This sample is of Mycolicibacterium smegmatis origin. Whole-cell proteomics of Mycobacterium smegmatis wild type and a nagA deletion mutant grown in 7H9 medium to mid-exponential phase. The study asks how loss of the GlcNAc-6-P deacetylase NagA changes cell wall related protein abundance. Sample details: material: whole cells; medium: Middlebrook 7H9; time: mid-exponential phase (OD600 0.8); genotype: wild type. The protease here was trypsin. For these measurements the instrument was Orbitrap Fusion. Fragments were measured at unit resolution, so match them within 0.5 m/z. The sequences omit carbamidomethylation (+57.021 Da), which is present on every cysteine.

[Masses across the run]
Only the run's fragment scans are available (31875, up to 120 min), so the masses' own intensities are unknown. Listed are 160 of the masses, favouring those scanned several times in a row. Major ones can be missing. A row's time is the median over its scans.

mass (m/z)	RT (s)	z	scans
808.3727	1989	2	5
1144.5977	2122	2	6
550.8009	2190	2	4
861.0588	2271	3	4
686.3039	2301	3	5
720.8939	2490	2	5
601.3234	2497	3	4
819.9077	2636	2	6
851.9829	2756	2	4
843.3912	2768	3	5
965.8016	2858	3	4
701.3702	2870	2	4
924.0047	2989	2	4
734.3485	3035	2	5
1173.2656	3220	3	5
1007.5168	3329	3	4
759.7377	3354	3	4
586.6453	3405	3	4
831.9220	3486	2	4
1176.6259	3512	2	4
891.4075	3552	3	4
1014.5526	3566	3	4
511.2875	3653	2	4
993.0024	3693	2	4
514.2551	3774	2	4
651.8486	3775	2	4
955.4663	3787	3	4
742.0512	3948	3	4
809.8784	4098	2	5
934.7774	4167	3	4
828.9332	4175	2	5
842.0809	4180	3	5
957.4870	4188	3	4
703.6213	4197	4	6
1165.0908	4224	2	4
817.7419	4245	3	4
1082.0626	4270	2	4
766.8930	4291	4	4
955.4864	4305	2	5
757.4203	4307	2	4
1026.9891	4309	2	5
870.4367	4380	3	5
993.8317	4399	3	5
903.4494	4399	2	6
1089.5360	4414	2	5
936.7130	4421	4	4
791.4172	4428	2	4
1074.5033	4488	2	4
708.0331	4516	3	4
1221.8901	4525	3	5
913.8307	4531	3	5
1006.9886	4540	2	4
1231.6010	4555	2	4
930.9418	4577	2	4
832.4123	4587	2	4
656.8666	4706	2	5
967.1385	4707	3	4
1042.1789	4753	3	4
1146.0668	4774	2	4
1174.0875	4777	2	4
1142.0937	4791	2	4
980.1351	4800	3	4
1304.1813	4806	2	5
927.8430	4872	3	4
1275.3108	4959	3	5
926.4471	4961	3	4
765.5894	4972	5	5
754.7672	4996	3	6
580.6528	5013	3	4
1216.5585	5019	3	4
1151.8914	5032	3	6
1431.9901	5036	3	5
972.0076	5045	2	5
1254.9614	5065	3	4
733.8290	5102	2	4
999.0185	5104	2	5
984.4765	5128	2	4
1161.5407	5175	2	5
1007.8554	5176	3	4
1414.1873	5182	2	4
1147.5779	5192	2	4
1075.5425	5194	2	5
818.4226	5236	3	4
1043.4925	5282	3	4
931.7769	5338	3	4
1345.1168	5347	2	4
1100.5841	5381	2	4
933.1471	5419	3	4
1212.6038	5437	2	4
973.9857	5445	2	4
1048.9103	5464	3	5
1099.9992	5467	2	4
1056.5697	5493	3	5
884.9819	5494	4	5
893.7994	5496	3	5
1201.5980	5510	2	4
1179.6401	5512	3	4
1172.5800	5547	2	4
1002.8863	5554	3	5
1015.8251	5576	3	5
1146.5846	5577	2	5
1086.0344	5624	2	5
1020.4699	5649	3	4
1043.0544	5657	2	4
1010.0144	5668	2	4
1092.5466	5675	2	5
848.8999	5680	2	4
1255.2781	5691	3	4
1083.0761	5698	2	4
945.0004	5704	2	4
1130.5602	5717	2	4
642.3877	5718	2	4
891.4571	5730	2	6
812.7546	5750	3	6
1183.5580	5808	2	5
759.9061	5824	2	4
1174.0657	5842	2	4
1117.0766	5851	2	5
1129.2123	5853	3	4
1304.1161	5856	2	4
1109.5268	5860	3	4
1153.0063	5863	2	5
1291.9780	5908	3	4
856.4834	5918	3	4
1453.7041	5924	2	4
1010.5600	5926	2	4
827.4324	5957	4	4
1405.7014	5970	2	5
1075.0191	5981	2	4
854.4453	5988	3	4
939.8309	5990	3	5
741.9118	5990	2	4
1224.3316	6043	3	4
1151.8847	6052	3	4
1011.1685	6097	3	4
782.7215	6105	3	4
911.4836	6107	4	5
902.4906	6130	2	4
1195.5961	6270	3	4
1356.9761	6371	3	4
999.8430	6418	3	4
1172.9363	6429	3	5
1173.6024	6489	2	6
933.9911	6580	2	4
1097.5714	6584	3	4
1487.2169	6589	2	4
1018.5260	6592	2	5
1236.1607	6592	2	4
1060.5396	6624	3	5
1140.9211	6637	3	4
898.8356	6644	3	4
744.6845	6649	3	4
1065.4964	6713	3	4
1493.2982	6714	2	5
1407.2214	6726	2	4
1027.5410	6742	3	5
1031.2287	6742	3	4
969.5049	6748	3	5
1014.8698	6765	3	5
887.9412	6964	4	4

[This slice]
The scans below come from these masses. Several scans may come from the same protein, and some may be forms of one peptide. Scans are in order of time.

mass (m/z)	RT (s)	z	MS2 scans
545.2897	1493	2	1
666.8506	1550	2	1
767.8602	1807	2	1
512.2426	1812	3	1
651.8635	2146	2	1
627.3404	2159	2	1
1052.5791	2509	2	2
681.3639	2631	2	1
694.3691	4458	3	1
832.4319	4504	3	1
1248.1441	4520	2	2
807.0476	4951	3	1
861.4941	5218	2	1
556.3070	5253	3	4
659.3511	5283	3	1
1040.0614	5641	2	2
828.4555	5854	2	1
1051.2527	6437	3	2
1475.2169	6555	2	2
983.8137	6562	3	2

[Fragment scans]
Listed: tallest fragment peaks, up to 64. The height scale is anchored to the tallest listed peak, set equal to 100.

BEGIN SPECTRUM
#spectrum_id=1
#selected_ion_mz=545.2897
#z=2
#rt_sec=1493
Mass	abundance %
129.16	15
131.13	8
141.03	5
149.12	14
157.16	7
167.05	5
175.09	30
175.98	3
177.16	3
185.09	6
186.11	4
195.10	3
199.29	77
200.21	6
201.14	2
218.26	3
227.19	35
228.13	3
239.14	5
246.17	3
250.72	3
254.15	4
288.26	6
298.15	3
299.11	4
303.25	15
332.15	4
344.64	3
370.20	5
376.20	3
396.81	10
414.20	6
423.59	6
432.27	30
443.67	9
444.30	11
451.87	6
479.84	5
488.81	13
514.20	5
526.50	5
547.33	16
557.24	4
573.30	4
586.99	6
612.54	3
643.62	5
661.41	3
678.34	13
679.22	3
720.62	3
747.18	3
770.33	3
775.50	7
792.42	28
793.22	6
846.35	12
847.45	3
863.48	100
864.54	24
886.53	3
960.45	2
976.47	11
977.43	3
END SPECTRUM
Assignment: LLANMDEKR, 0.99
Assigned peaks: 157.16 [y1-H2O], 175.09 [y1], 199.29 [a2], 227.19 [b2], 298.15 [b3], 303.25 [y2], 396.81 [y6++], 414.20 [y3-H2O], 432.27 [y3], 488.81 [y8++], 547.33 [y4], 661.41 [y5-NH3], 678.34 [y5], 679.22 [y5 isotope], 770.33 [b7-NH3], 792.42 [y6], 793.22 [y6 isotope], 846.35 [y7-NH3], 847.45 [y7-NH3 isotope], 863.48 [y7], 864.54 [y7 isotope], 976.47 [y8], 977.43 [y8 isotope]

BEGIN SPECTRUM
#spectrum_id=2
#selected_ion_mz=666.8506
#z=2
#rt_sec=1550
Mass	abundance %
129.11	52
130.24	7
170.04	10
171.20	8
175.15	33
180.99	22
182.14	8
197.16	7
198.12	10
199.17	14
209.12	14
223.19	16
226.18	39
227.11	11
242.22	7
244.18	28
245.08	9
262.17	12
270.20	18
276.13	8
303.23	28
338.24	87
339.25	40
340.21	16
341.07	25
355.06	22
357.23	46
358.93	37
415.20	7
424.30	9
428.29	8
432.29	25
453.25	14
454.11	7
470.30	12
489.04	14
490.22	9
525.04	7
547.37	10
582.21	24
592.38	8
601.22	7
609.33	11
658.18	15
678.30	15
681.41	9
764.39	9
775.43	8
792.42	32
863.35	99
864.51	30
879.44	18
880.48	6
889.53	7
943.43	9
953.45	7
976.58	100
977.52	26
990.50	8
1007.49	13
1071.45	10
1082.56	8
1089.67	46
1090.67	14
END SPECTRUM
Against scan 1, the neutral mass is about 243.12 Da heavier. The peaks in common include that scan's y2, y3, y4, y5, y6, y7, y8 and y8++. Shifted by that mass: that scan's b2 to 470.30 (b4 here).
Assignment: DKLLANMDEKR, 0.99
Assigned peaks: 175.15 [y1], 226.18 [b2-H2O], 244.18 [b2], 303.23 [y2], 357.23 [b3], 415.20 [y3-NH3], 432.29 [y3], 453.25 [b4-NH3], 470.30 [b4], 489.04 [y8++], 547.37 [y4], 609.33 [y10++], 678.30 [y5], 792.42 [y6], 863.35 [y7], 864.51 [y7 isotope], 976.58 [y8], 977.52 [y8 isotope], 1089.67 [y9], 1090.67 [y9 isotope]

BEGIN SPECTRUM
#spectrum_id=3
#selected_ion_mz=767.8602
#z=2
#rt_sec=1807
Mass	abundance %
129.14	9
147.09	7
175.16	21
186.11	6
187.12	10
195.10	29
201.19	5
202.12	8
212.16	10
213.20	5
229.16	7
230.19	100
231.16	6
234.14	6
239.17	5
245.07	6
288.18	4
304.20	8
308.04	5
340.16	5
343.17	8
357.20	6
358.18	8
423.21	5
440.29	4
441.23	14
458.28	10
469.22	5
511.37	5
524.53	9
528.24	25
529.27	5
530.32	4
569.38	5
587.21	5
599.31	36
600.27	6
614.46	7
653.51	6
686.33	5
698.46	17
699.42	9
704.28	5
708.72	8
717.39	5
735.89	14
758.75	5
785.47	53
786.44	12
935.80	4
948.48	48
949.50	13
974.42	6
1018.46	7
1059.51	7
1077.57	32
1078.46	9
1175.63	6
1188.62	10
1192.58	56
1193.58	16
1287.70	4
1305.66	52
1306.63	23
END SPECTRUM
Assignment: TQLDEYSVASHER, 0.99
Assigned peaks: 175.16 [y1], 202.12 [a2], 212.16 [b2-H2O], 230.19 [b2], 304.20 [y2], 343.17 [b3], 423.21 [y3-H2O], 440.29 [b4-H2O], 441.23 [y3 or b4-NH3], 458.28 [b4], 511.37 [y4-NH3], 528.24 [y4], 529.27 [y4 isotope], 569.38 [b5-H2O], 587.21 [b5], 599.31 [y5], 600.27 [y5 isotope], 653.51 [y11++], 698.46 [y6], 699.42 [y6 isotope], 717.39 [y12++], 785.47 [y7], 786.44 [y7 isotope], 948.48 [y8], 949.50 [y8 isotope], 1059.51 [y9-H2O], 1077.57 [y9], 1078.46 [y9 isotope], 1175.63 [y10-NH3], 1192.58 [y10], 1193.58 [y10 isotope], 1287.70 [y11-H2O], 1305.66 [y11], 1306.63 [y11 isotope]

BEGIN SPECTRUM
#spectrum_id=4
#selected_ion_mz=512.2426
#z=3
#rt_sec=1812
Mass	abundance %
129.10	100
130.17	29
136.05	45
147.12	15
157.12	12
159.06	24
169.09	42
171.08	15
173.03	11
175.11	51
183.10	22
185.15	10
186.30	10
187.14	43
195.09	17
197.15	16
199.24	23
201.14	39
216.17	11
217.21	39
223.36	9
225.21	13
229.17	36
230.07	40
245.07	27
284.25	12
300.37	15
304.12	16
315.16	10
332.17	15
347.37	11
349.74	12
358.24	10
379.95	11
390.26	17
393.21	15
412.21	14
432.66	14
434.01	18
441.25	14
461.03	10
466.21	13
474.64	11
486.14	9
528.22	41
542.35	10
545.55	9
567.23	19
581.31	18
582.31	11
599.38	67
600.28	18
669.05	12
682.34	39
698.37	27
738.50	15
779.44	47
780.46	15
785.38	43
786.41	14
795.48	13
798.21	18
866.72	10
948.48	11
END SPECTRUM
The same neutral mass as scan 3, at another charge and at about the same time. Recurring here: that scan's b2, y1, y2, y4, y5, y6, y7 and y8.
Assignment: TQLDEYSVASHER, 0.99
Assigned peaks: 136.05 [immonium Y], 157.12 [y1-H2O], 175.11 [y1], 230.07 [b2], 300.37 [y5++], 304.12 [y2], 315.16 [a3], 349.74 [y6++], 393.21 [y7++], 441.25 [y3], 474.64 [y8++], 528.22 [y4], 581.31 [y5-H2O], 599.38 [y5], 600.28 [y5 isotope], 698.37 [y6], 785.38 [y7], 786.41 [y7 isotope], 948.48 [y8]

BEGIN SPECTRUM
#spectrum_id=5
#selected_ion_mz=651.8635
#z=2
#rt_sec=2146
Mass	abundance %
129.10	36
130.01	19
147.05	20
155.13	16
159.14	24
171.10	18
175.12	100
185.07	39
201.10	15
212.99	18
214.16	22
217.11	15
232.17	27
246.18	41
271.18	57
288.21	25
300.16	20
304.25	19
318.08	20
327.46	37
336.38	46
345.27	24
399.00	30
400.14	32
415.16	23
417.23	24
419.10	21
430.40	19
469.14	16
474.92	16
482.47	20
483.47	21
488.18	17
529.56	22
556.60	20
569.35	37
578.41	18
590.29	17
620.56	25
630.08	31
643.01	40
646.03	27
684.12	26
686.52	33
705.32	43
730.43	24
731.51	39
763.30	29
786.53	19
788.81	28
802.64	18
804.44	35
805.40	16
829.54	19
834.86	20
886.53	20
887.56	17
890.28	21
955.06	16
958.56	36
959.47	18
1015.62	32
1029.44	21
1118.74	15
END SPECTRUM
Assignment: MRETVIVEAVR, 0.99
Assigned peaks: 175.12 [y1], 271.18 [b2-NH3], 288.21 [b2], 345.27 [y3], 400.14 [b3-NH3], 417.23 [b3], 643.01 [precursor-H2O++], 686.52 [y6], 730.43 [b6], 829.54 [b7], 886.53 [y8], 958.56 [b8], 959.47 [b8 isotope], 1015.62 [y9]

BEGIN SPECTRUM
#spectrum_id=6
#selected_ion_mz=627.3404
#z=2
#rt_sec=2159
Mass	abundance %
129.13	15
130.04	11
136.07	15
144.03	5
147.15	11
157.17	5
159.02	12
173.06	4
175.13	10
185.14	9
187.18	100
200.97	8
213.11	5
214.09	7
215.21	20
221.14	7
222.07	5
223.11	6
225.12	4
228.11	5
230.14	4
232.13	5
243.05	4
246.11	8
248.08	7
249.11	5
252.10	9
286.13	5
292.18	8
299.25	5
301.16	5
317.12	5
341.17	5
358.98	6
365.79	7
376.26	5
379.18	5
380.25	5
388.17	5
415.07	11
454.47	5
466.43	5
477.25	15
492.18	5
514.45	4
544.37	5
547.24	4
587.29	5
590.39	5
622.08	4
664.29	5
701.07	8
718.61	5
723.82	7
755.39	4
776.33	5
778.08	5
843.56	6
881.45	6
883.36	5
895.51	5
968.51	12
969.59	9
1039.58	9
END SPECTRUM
Assignment: TLASYQITQTK, 0.99
Assigned peaks: 129.13 [y1-H2O], 136.07 [immonium Y], 147.15 [y1], 187.18 [a2], 215.21 [b2], 230.14 [y2-H2O], 248.08 [y2], 286.13 [b3], 376.26 [y3], 477.25 [y4], 590.39 [y5], 664.29 [b6], 881.45 [y7], 968.51 [y8], 969.59 [y8 isotope], 1039.58 [y9]

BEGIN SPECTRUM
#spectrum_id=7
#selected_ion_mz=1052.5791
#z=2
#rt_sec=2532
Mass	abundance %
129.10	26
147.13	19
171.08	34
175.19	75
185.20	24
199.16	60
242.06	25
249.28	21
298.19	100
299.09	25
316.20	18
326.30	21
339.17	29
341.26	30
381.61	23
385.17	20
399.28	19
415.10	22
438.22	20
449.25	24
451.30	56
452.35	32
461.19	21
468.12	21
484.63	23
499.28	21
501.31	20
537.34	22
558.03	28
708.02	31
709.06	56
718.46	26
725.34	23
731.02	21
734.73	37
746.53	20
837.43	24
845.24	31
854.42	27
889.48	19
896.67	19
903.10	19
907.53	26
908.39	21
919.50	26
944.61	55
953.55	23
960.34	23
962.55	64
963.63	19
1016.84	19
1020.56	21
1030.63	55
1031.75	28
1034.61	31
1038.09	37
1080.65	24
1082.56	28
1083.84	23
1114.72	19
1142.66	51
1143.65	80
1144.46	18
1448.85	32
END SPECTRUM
Assignment: VVVVGTTPAEAGSVHAQVVQR, 0.90
Assigned peaks: 171.08 [a2], 175.19 [y1], 199.16 [b2], 298.19 [b3], 385.17 [y3-NH3], 501.31 [y4], 537.34 [b6-H2O], 725.34 [y14++ or a8], 837.43 [y7], 854.42 [y17++], 919.50 [y8-NH3], 953.55 [b10], 1080.65 [y10], 1448.85 [y14]

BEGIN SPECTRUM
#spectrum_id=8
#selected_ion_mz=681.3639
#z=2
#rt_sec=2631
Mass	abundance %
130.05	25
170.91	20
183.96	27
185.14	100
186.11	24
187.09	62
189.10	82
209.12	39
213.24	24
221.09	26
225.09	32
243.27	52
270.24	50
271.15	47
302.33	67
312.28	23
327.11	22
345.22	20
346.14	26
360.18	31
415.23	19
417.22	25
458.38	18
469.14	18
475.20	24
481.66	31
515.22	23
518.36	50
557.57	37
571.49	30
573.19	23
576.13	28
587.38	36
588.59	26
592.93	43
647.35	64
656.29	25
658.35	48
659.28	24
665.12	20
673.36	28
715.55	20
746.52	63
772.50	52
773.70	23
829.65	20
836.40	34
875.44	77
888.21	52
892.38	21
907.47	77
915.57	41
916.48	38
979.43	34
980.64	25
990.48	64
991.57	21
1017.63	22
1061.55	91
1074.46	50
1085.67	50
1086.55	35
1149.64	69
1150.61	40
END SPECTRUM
Assignment: VIGLSSM(ox)AGIAGNR, 0.99
Assigned peaks: 185.14 [a2], 213.24 [b2], 270.24 [b3], 346.14 [y3], 417.22 [y4], 557.57 [b6], 587.38 [y6], 658.35 [y7], 659.28 [y7 isotope], 892.38 [y9], 979.43 [y10], 1149.64 [y12], 1150.61 [y12 isotope]

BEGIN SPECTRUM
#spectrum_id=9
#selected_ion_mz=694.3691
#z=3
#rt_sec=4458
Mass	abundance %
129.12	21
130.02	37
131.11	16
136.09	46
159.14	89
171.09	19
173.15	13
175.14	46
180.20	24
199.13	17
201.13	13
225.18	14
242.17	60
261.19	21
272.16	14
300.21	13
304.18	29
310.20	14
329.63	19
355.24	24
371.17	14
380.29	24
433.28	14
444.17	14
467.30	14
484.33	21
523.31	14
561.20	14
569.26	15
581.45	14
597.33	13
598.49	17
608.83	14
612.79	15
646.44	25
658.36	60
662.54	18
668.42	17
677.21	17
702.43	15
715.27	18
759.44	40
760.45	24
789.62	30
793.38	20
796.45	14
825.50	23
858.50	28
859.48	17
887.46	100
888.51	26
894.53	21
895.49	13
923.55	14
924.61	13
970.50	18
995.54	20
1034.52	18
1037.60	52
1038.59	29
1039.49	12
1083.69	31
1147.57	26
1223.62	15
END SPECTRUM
Assignment: ADLLRPWANWVTPKEER, 0.99
Assigned peaks: 159.14 [immonium W], 175.14 [y1], 272.16 [a3], 300.21 [b3], 304.18 [y2], 380.29 [y6++], 433.28 [y3], 561.20 [y4], 569.26 [b5], 658.36 [y5], 759.44 [y6], 760.45 [y6 isotope], 858.50 [y7], 859.48 [y7 isotope], 923.55 [b8], 1037.60 [b9], 1038.59 [b9 isotope], 1223.62 [b10]

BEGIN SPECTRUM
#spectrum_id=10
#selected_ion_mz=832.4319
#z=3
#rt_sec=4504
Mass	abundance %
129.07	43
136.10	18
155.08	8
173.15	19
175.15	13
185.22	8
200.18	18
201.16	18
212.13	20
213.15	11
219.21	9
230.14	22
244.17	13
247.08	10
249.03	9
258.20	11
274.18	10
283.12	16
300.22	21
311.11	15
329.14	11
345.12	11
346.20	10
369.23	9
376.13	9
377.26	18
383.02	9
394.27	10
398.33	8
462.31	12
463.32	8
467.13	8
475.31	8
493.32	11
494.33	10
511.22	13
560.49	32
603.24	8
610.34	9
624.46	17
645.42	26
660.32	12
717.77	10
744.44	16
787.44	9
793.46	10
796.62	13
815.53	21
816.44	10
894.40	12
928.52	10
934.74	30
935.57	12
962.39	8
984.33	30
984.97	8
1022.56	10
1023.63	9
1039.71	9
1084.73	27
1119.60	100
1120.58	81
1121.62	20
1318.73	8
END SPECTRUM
Assignment: GATVSLVYLSADAKPGATGLESTMR, 0.99
Assigned peaks: 129.07 [b2], 136.10 [immonium Y], 175.15 [y1], 212.13 [b3-H2O], 230.14 [b3], 311.11 [b4-H2O], 329.14 [b4], 511.22 [b6-H2O], 560.49 [y11++], 610.34 [b7-H2O], 624.46 [y12++], 660.32 [y13++], 793.46 [y7], 796.62 [y16++], 894.40 [y8], 934.74 [y18++], 984.33 [y19++], 1022.56 [y10], 1119.60 [y11], 1120.58 [y11 isotope], 1318.73 [y13]

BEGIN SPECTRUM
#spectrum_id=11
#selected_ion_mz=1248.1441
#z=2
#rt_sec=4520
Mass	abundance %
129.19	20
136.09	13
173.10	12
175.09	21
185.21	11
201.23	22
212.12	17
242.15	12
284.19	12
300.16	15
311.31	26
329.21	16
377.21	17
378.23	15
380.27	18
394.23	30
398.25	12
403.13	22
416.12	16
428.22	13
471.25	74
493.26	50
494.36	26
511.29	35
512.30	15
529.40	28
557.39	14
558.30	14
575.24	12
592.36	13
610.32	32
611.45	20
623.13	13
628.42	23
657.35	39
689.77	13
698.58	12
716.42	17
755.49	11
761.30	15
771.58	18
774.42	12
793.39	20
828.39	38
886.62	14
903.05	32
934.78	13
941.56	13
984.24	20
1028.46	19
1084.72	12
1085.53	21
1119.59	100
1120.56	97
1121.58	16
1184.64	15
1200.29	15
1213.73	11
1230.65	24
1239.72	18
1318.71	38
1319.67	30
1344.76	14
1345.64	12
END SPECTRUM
The same neutral mass as scan 10, in a different charge state and at about the same time. Recurring here: that scan's b2, b4, y1, y7, y11, y13, y18++ and y19++.
Assignment: GATVSLVYLSADAKPGATGLESTMR, 0.90
Assigned peaks: 129.19 [b2], 136.09 [immonium Y], 175.09 [y1], 212.12 [b3-H2O], 311.31 [b4-H2O], 329.21 [b4], 398.25 [b5-H2O], 416.12 [b5], 511.29 [b6-H2O], 512.30 [b6-H2O isotope], 529.40 [b6], 610.32 [b7-H2O], 623.13 [y5], 628.42 [b7], 793.39 [y7], 886.62 [b9-H2O], 934.78 [y18++], 984.24 [y19++], 1119.59 [y11], 1230.65 [b13-H2O or y12-NH3], 1318.71 [y13], 1319.67 [y13 isotope]

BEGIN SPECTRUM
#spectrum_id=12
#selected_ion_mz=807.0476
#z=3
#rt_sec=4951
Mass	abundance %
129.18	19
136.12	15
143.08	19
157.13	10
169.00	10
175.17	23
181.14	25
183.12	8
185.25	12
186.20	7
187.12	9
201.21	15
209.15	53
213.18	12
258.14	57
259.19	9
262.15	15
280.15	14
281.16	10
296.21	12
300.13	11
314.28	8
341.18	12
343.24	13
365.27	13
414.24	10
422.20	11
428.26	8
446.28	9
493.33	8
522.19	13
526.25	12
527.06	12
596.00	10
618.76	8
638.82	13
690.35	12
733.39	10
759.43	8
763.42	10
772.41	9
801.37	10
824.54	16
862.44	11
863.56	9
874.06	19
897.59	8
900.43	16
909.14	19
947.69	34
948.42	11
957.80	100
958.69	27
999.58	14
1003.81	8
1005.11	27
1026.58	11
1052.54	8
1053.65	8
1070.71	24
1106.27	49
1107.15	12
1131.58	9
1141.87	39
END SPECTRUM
Assignment: HAAMDFVAGVMVFPGGGVDDRDR, 0.99
Assigned peaks: 157.13 [y1-H2O], 175.17 [y1], 181.14 [a2], 209.15 [b2], 262.15 [b3-H2O], 280.15 [b3], 422.20 [b8++], 428.26 [y3-H2O], 446.28 [y3], 526.25 [b5], 596.00 [y11++], 772.41 [b7], 801.37 [precursor-H2O+++], 824.54 [y16++], 874.06 [y17++], 900.43 [b9], 947.69 [y18++], 999.58 [b10], 1005.11 [y19++], 1070.71 [y20++], 1106.27 [y21++], 1141.87 [y22++]

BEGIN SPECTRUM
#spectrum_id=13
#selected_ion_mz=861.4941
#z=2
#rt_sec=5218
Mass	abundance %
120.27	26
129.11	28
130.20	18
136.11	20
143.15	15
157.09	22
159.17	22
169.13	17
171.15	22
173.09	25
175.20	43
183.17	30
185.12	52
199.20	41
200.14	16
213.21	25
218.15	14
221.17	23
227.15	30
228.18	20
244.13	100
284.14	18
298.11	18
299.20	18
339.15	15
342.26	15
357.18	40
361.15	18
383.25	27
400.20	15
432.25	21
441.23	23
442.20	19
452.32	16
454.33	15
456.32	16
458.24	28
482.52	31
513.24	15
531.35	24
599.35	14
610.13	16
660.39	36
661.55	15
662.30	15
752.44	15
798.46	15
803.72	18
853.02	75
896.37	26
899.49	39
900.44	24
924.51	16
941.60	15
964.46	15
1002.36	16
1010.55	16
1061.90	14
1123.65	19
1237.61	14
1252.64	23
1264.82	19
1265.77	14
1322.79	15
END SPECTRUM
Assignment: RWDAVIAVNLLAPQR, 0.90
Assigned peaks: 129.11 [a1], 157.09 [y1-H2O], 159.17 [immonium W], 175.20 [y1], 383.25 [y3-NH3], 400.20 [y3], 441.23 [b3-NH3], 454.33 [y4-NH3], 458.24 [b3], 1264.82 [y12], 1265.77 [y12 isotope], 1322.79 [b12]

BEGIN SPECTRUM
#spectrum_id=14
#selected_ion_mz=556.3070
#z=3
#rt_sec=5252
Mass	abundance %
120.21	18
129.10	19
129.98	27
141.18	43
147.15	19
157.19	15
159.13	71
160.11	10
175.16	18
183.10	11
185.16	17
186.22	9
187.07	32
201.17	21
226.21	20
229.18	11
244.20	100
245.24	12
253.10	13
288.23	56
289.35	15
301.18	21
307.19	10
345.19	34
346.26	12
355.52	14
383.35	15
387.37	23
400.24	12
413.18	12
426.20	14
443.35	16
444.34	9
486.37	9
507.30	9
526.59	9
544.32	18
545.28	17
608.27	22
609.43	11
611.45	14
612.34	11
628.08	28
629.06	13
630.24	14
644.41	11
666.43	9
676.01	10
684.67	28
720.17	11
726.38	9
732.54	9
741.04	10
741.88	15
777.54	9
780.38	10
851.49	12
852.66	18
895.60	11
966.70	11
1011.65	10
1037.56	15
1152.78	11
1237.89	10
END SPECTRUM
Compared with scan 9, the neutral mass is about 414.19 Da lighter. Recurring here: that scan's b9. Moved by the same mass: scan 9's y4 to 147.15 (y1 here), y5 to 244.20 (y2 here), y6 to 345.19 (y3 here), y7 to 444.34 (y4 here).
Assignment: ADLLRPWANWVTPK, 0.99
Assigned peaks: 129.10 [y1-H2O], 147.15 [y1], 159.13 [immonium W], 187.07 [b2], 226.21 [y2-H2O], 244.20 [y2], 345.19 [y3], 413.18 [b4], 444.34 [y4], 628.08 [y10++], 630.24 [y5], 666.43 [b6], 684.67 [y11++], 726.38 [y6-H2O], 741.04 [y12++], 1037.56 [b9]

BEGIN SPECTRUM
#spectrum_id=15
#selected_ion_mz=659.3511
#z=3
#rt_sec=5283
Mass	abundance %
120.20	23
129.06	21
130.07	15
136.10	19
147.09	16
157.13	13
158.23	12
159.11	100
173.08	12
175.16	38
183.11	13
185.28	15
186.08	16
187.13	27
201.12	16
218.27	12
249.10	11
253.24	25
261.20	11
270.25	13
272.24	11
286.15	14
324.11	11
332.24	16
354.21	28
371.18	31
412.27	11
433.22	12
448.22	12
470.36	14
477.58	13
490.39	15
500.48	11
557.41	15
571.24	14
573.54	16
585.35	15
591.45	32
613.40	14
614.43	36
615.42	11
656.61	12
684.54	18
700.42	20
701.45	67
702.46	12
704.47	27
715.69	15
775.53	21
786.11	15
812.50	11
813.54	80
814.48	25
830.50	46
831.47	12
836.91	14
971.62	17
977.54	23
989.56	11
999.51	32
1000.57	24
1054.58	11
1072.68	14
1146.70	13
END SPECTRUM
Assignment: LRPFVAEWFESGSVPVR, 0.99
Assigned peaks: 120.20 [immonium F], 157.13 [y1-H2O], 159.11 [immonium W], 175.16 [y1], 253.24 [b2-NH3], 270.25 [b2], 371.18 [y3], 470.36 [y4], 500.48 [b8++], 557.41 [y5], 613.40 [b5], 614.43 [y6], 615.42 [y6 isotope], 684.54 [b6], 701.45 [y7], 702.46 [y7 isotope], 812.50 [y8-H2O], 813.54 [b7], 814.48 [b7 isotope], 830.50 [y8], 831.47 [y8 isotope], 977.54 [y9], 999.51 [b8], 1000.57 [b8 isotope], 1146.70 [b9]

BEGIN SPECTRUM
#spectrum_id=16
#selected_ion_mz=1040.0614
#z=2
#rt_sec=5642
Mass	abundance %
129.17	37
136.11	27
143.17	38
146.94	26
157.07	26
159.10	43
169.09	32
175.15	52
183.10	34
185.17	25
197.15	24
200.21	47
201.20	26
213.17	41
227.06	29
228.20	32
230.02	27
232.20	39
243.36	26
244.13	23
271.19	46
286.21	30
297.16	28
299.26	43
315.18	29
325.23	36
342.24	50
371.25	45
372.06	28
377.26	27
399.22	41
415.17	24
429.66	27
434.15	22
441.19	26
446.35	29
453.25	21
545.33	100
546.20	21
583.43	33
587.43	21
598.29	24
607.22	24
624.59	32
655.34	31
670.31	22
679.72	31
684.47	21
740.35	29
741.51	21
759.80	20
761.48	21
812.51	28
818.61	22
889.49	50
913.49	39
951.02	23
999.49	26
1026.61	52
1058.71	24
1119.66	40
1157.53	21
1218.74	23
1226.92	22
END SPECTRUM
Assignment: AGAVAGADPVLMLTGPIPATEK, 0.90
Assigned peaks: 129.17 [b2 or y1-H2O], 200.21 [b3], 271.19 [a4], 299.26 [b4], 342.24 [a5], 377.26 [y3], 545.33 [y5], 546.20 [y5 isotope], 812.51 [y8], 913.49 [y9], 1026.61 [y10], 1157.53 [y11]

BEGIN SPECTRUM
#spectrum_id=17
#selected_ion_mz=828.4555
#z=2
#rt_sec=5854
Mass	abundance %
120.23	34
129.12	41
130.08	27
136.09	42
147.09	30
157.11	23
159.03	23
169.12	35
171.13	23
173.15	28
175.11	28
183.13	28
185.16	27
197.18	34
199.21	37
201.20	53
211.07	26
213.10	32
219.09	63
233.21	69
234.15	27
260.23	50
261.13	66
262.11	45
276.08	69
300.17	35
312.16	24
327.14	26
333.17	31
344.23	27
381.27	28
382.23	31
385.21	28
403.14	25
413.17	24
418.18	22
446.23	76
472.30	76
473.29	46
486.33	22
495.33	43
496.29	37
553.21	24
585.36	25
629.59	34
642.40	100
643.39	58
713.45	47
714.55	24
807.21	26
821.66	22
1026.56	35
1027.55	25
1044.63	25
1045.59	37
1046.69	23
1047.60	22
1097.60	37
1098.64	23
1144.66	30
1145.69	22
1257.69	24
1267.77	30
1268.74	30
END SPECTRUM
Assignment: AGM(ox)IGLAEALAPVLADK, 0.99
Assigned peaks: 129.12 [b2 or y1-H2O], 147.09 [y1], 276.08 [b3], 333.17 [y3], 418.18 [a5], 446.23 [y4 or b5], 642.40 [y6], 713.45 [y7], 714.55 [y7 isotope], 1026.56 [y10], 1027.55 [y10 isotope], 1097.60 [y11], 1098.64 [y11 isotope], 1267.77 [y13]

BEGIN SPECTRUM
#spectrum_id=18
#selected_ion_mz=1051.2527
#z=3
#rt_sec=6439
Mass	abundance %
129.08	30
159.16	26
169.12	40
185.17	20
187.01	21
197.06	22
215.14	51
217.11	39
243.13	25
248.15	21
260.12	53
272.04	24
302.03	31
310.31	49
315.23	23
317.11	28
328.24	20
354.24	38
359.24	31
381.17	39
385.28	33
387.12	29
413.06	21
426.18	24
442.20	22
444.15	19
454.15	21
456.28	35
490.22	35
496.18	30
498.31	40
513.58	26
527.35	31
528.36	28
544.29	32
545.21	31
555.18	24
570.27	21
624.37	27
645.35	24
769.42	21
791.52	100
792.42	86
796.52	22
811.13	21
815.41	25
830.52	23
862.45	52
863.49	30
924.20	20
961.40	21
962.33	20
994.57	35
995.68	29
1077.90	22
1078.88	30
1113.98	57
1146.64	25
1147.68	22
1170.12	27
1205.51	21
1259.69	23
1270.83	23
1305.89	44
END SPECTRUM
Assignment: AGMIGLAEALAPVLADKGITINAVAPGFIETK, 0.90
Assigned peaks: 129.08 [b2], 248.15 [y2], 260.12 [b3], 359.24 [y3-H2O], 490.22 [y4], 791.52 [y7], 862.45 [y8], 863.49 [y8 isotope], 994.57 [b21-H2O++], 1077.90 [y21++], 1146.64 [y11], 1147.68 [y11 isotope], 1170.12 [y23++], 1205.51 [y24++], 1259.69 [y12]

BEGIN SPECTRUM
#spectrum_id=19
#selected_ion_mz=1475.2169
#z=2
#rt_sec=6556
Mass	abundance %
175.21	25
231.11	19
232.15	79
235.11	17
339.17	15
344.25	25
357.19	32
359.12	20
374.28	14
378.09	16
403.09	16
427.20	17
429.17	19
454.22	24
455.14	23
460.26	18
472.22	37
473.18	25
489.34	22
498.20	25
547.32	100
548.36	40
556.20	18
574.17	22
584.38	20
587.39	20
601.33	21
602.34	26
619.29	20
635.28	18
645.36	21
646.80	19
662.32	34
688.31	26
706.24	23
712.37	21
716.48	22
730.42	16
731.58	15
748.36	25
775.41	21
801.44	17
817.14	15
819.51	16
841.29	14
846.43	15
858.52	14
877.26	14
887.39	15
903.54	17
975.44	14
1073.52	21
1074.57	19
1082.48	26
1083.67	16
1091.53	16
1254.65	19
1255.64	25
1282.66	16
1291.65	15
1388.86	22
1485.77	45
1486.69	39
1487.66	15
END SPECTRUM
Assignment: AGLDDFEAGNTFLLPPTWTQLDSLDGR, 0.99
Assigned peaks: 175.21 [y1], 232.15 [y2], 339.17 [b4-H2O], 357.19 [b4], 454.22 [b5-H2O], 460.26 [y4], 472.22 [b5], 547.32 [y5], 548.36 [y5 isotope], 601.33 [b6-H2O], 619.29 [b6], 645.36 [y6-NH3], 662.32 [y6], 730.42 [b7-H2O], 748.36 [b7], 775.41 [y7], 801.44 [b8-H2O], 819.51 [b8], 903.54 [y8], 1073.52 [b11-H2O], 1091.53 [b11], 1291.65 [y11], 1388.86 [y12], 1485.77 [y13], 1486.69 [y13 isotope]

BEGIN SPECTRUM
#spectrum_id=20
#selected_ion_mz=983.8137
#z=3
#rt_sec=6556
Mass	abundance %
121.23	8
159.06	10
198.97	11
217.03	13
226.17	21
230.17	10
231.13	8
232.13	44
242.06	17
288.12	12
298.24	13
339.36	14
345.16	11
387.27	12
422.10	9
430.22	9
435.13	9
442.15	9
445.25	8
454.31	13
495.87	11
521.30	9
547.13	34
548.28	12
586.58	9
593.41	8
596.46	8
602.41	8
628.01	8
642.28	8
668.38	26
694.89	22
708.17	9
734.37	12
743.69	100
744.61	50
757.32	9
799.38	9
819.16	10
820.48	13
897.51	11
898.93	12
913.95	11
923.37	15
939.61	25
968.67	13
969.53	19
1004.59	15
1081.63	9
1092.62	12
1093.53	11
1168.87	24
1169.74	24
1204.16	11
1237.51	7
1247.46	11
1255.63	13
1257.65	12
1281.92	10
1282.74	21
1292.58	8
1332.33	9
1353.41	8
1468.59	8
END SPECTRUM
Same neutral mass as scan 19, in a different charge state and at about the same time. The peaks in common include that scan's b8, y2 and y5.
Assignment: AGLDDFEAGNTFLLPPTWTQLDSLDGR, 0.90
Assigned peaks: 159.06 [immonium W], 232.13 [y2], 242.06 [b3], 442.15 [y4-H2O], 547.13 [y5], 548.28 [y5 isotope], 694.89 [y12++], 743.69 [y13++], 757.32 [y7-H2O], 819.16 [b8], 1004.59 [y9], 1092.62 [y20-H2O++], 1468.59 [y13-NH3]

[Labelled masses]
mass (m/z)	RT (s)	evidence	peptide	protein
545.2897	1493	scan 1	LLANMDEKR	fabG4
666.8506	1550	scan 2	DKLLANMDEKR	fabG4
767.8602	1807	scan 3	TQLDEYSVASHER	Acyl-CoA dehydrogenase (A0R1Q1)
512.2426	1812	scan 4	TQLDEYSVASHER	Acyl-CoA dehydrogenase (A0R1Q1)
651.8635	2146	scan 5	MRETVIVEAVR	Acyl-CoA dehydrogenase (A0R1Q1)
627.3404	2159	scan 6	TLASYQITQTK	Glutaryl-CoA dehydrogenase (A0R2X4)
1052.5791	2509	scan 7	VVVVGTTPAEAGSVHAQVVQR	fabG4
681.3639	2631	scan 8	VIGLSSM(ox)AGIAGNR	fabG4
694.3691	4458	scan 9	ADLLRPWANWVTPKEER	NUDIX hydrolase (I7FIX8)
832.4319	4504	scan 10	GATVSLVYLSADAKPGATGLESTMR	fabG4
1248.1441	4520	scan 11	GATVSLVYLSADAKPGATGLESTMR	fabG4
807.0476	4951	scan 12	HAAMDFVAGVMVFPGGGVDDRDR	NUDIX hydrolase (I7FIX8)
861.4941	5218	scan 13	RWDAVIAVNLLAPQR	fabG4
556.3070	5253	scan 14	ADLLRPWANWVTPK	NUDIX hydrolase (I7FIX8)
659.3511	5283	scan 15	LRPFVAEWFESGSVPVR	Glutaryl-CoA dehydrogenase (A0R2X4)
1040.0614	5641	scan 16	AGAVAGADPVLMLTGPIPATEK	Acyl-CoA dehydrogenase (A0R1Q1)
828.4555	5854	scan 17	AGM(ox)IGLAEALAPVLADK	fabG4
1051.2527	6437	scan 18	AGMIGLAEALAPVLADKGITINAVAPGFIETK	fabG4
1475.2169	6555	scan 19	AGLDDFEAGNTFLLPPTWTQLDSLDGR	NUDIX hydrolase (I7FIX8)
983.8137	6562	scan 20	AGLDDFEAGNTFLLPPTWTQLDSLDGR	NUDIX hydrolase (I7FIX8)

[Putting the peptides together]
- Scans 1, 2, 7, 8, 10, 11, 13, 17 and 18: 8 peptides of 3-oxoacyl-acyl-carrier protein reductase FabG4 (fabG4, I7G1P3). These scans cover residues 115-135, 151-175, 297-321, 338-351 and 361-392 of its 450 residues.
- Scans 3, 4, 5 and 16: 3 peptides of Acyl-CoA dehydrogenase (MSMEG_4833, A0R1Q1). These scans cover residues 1-11, 165-177 and 266-287 of its 382 residues.
- Scans 6 and 15: 2 peptides of Glutaryl-CoA dehydrogenase (MSMEG_5267, A0R2X4). These scans cover residues 42-58 and 286-296 of its 396 residues.
- Scans 9, 12, 14, 19 and 20: 4 peptides of NUDIX hydrolase (MSMEI_1017, I7FIX8). These scans cover residues 36-58, 148-164 and 200-226 of its 273 residues.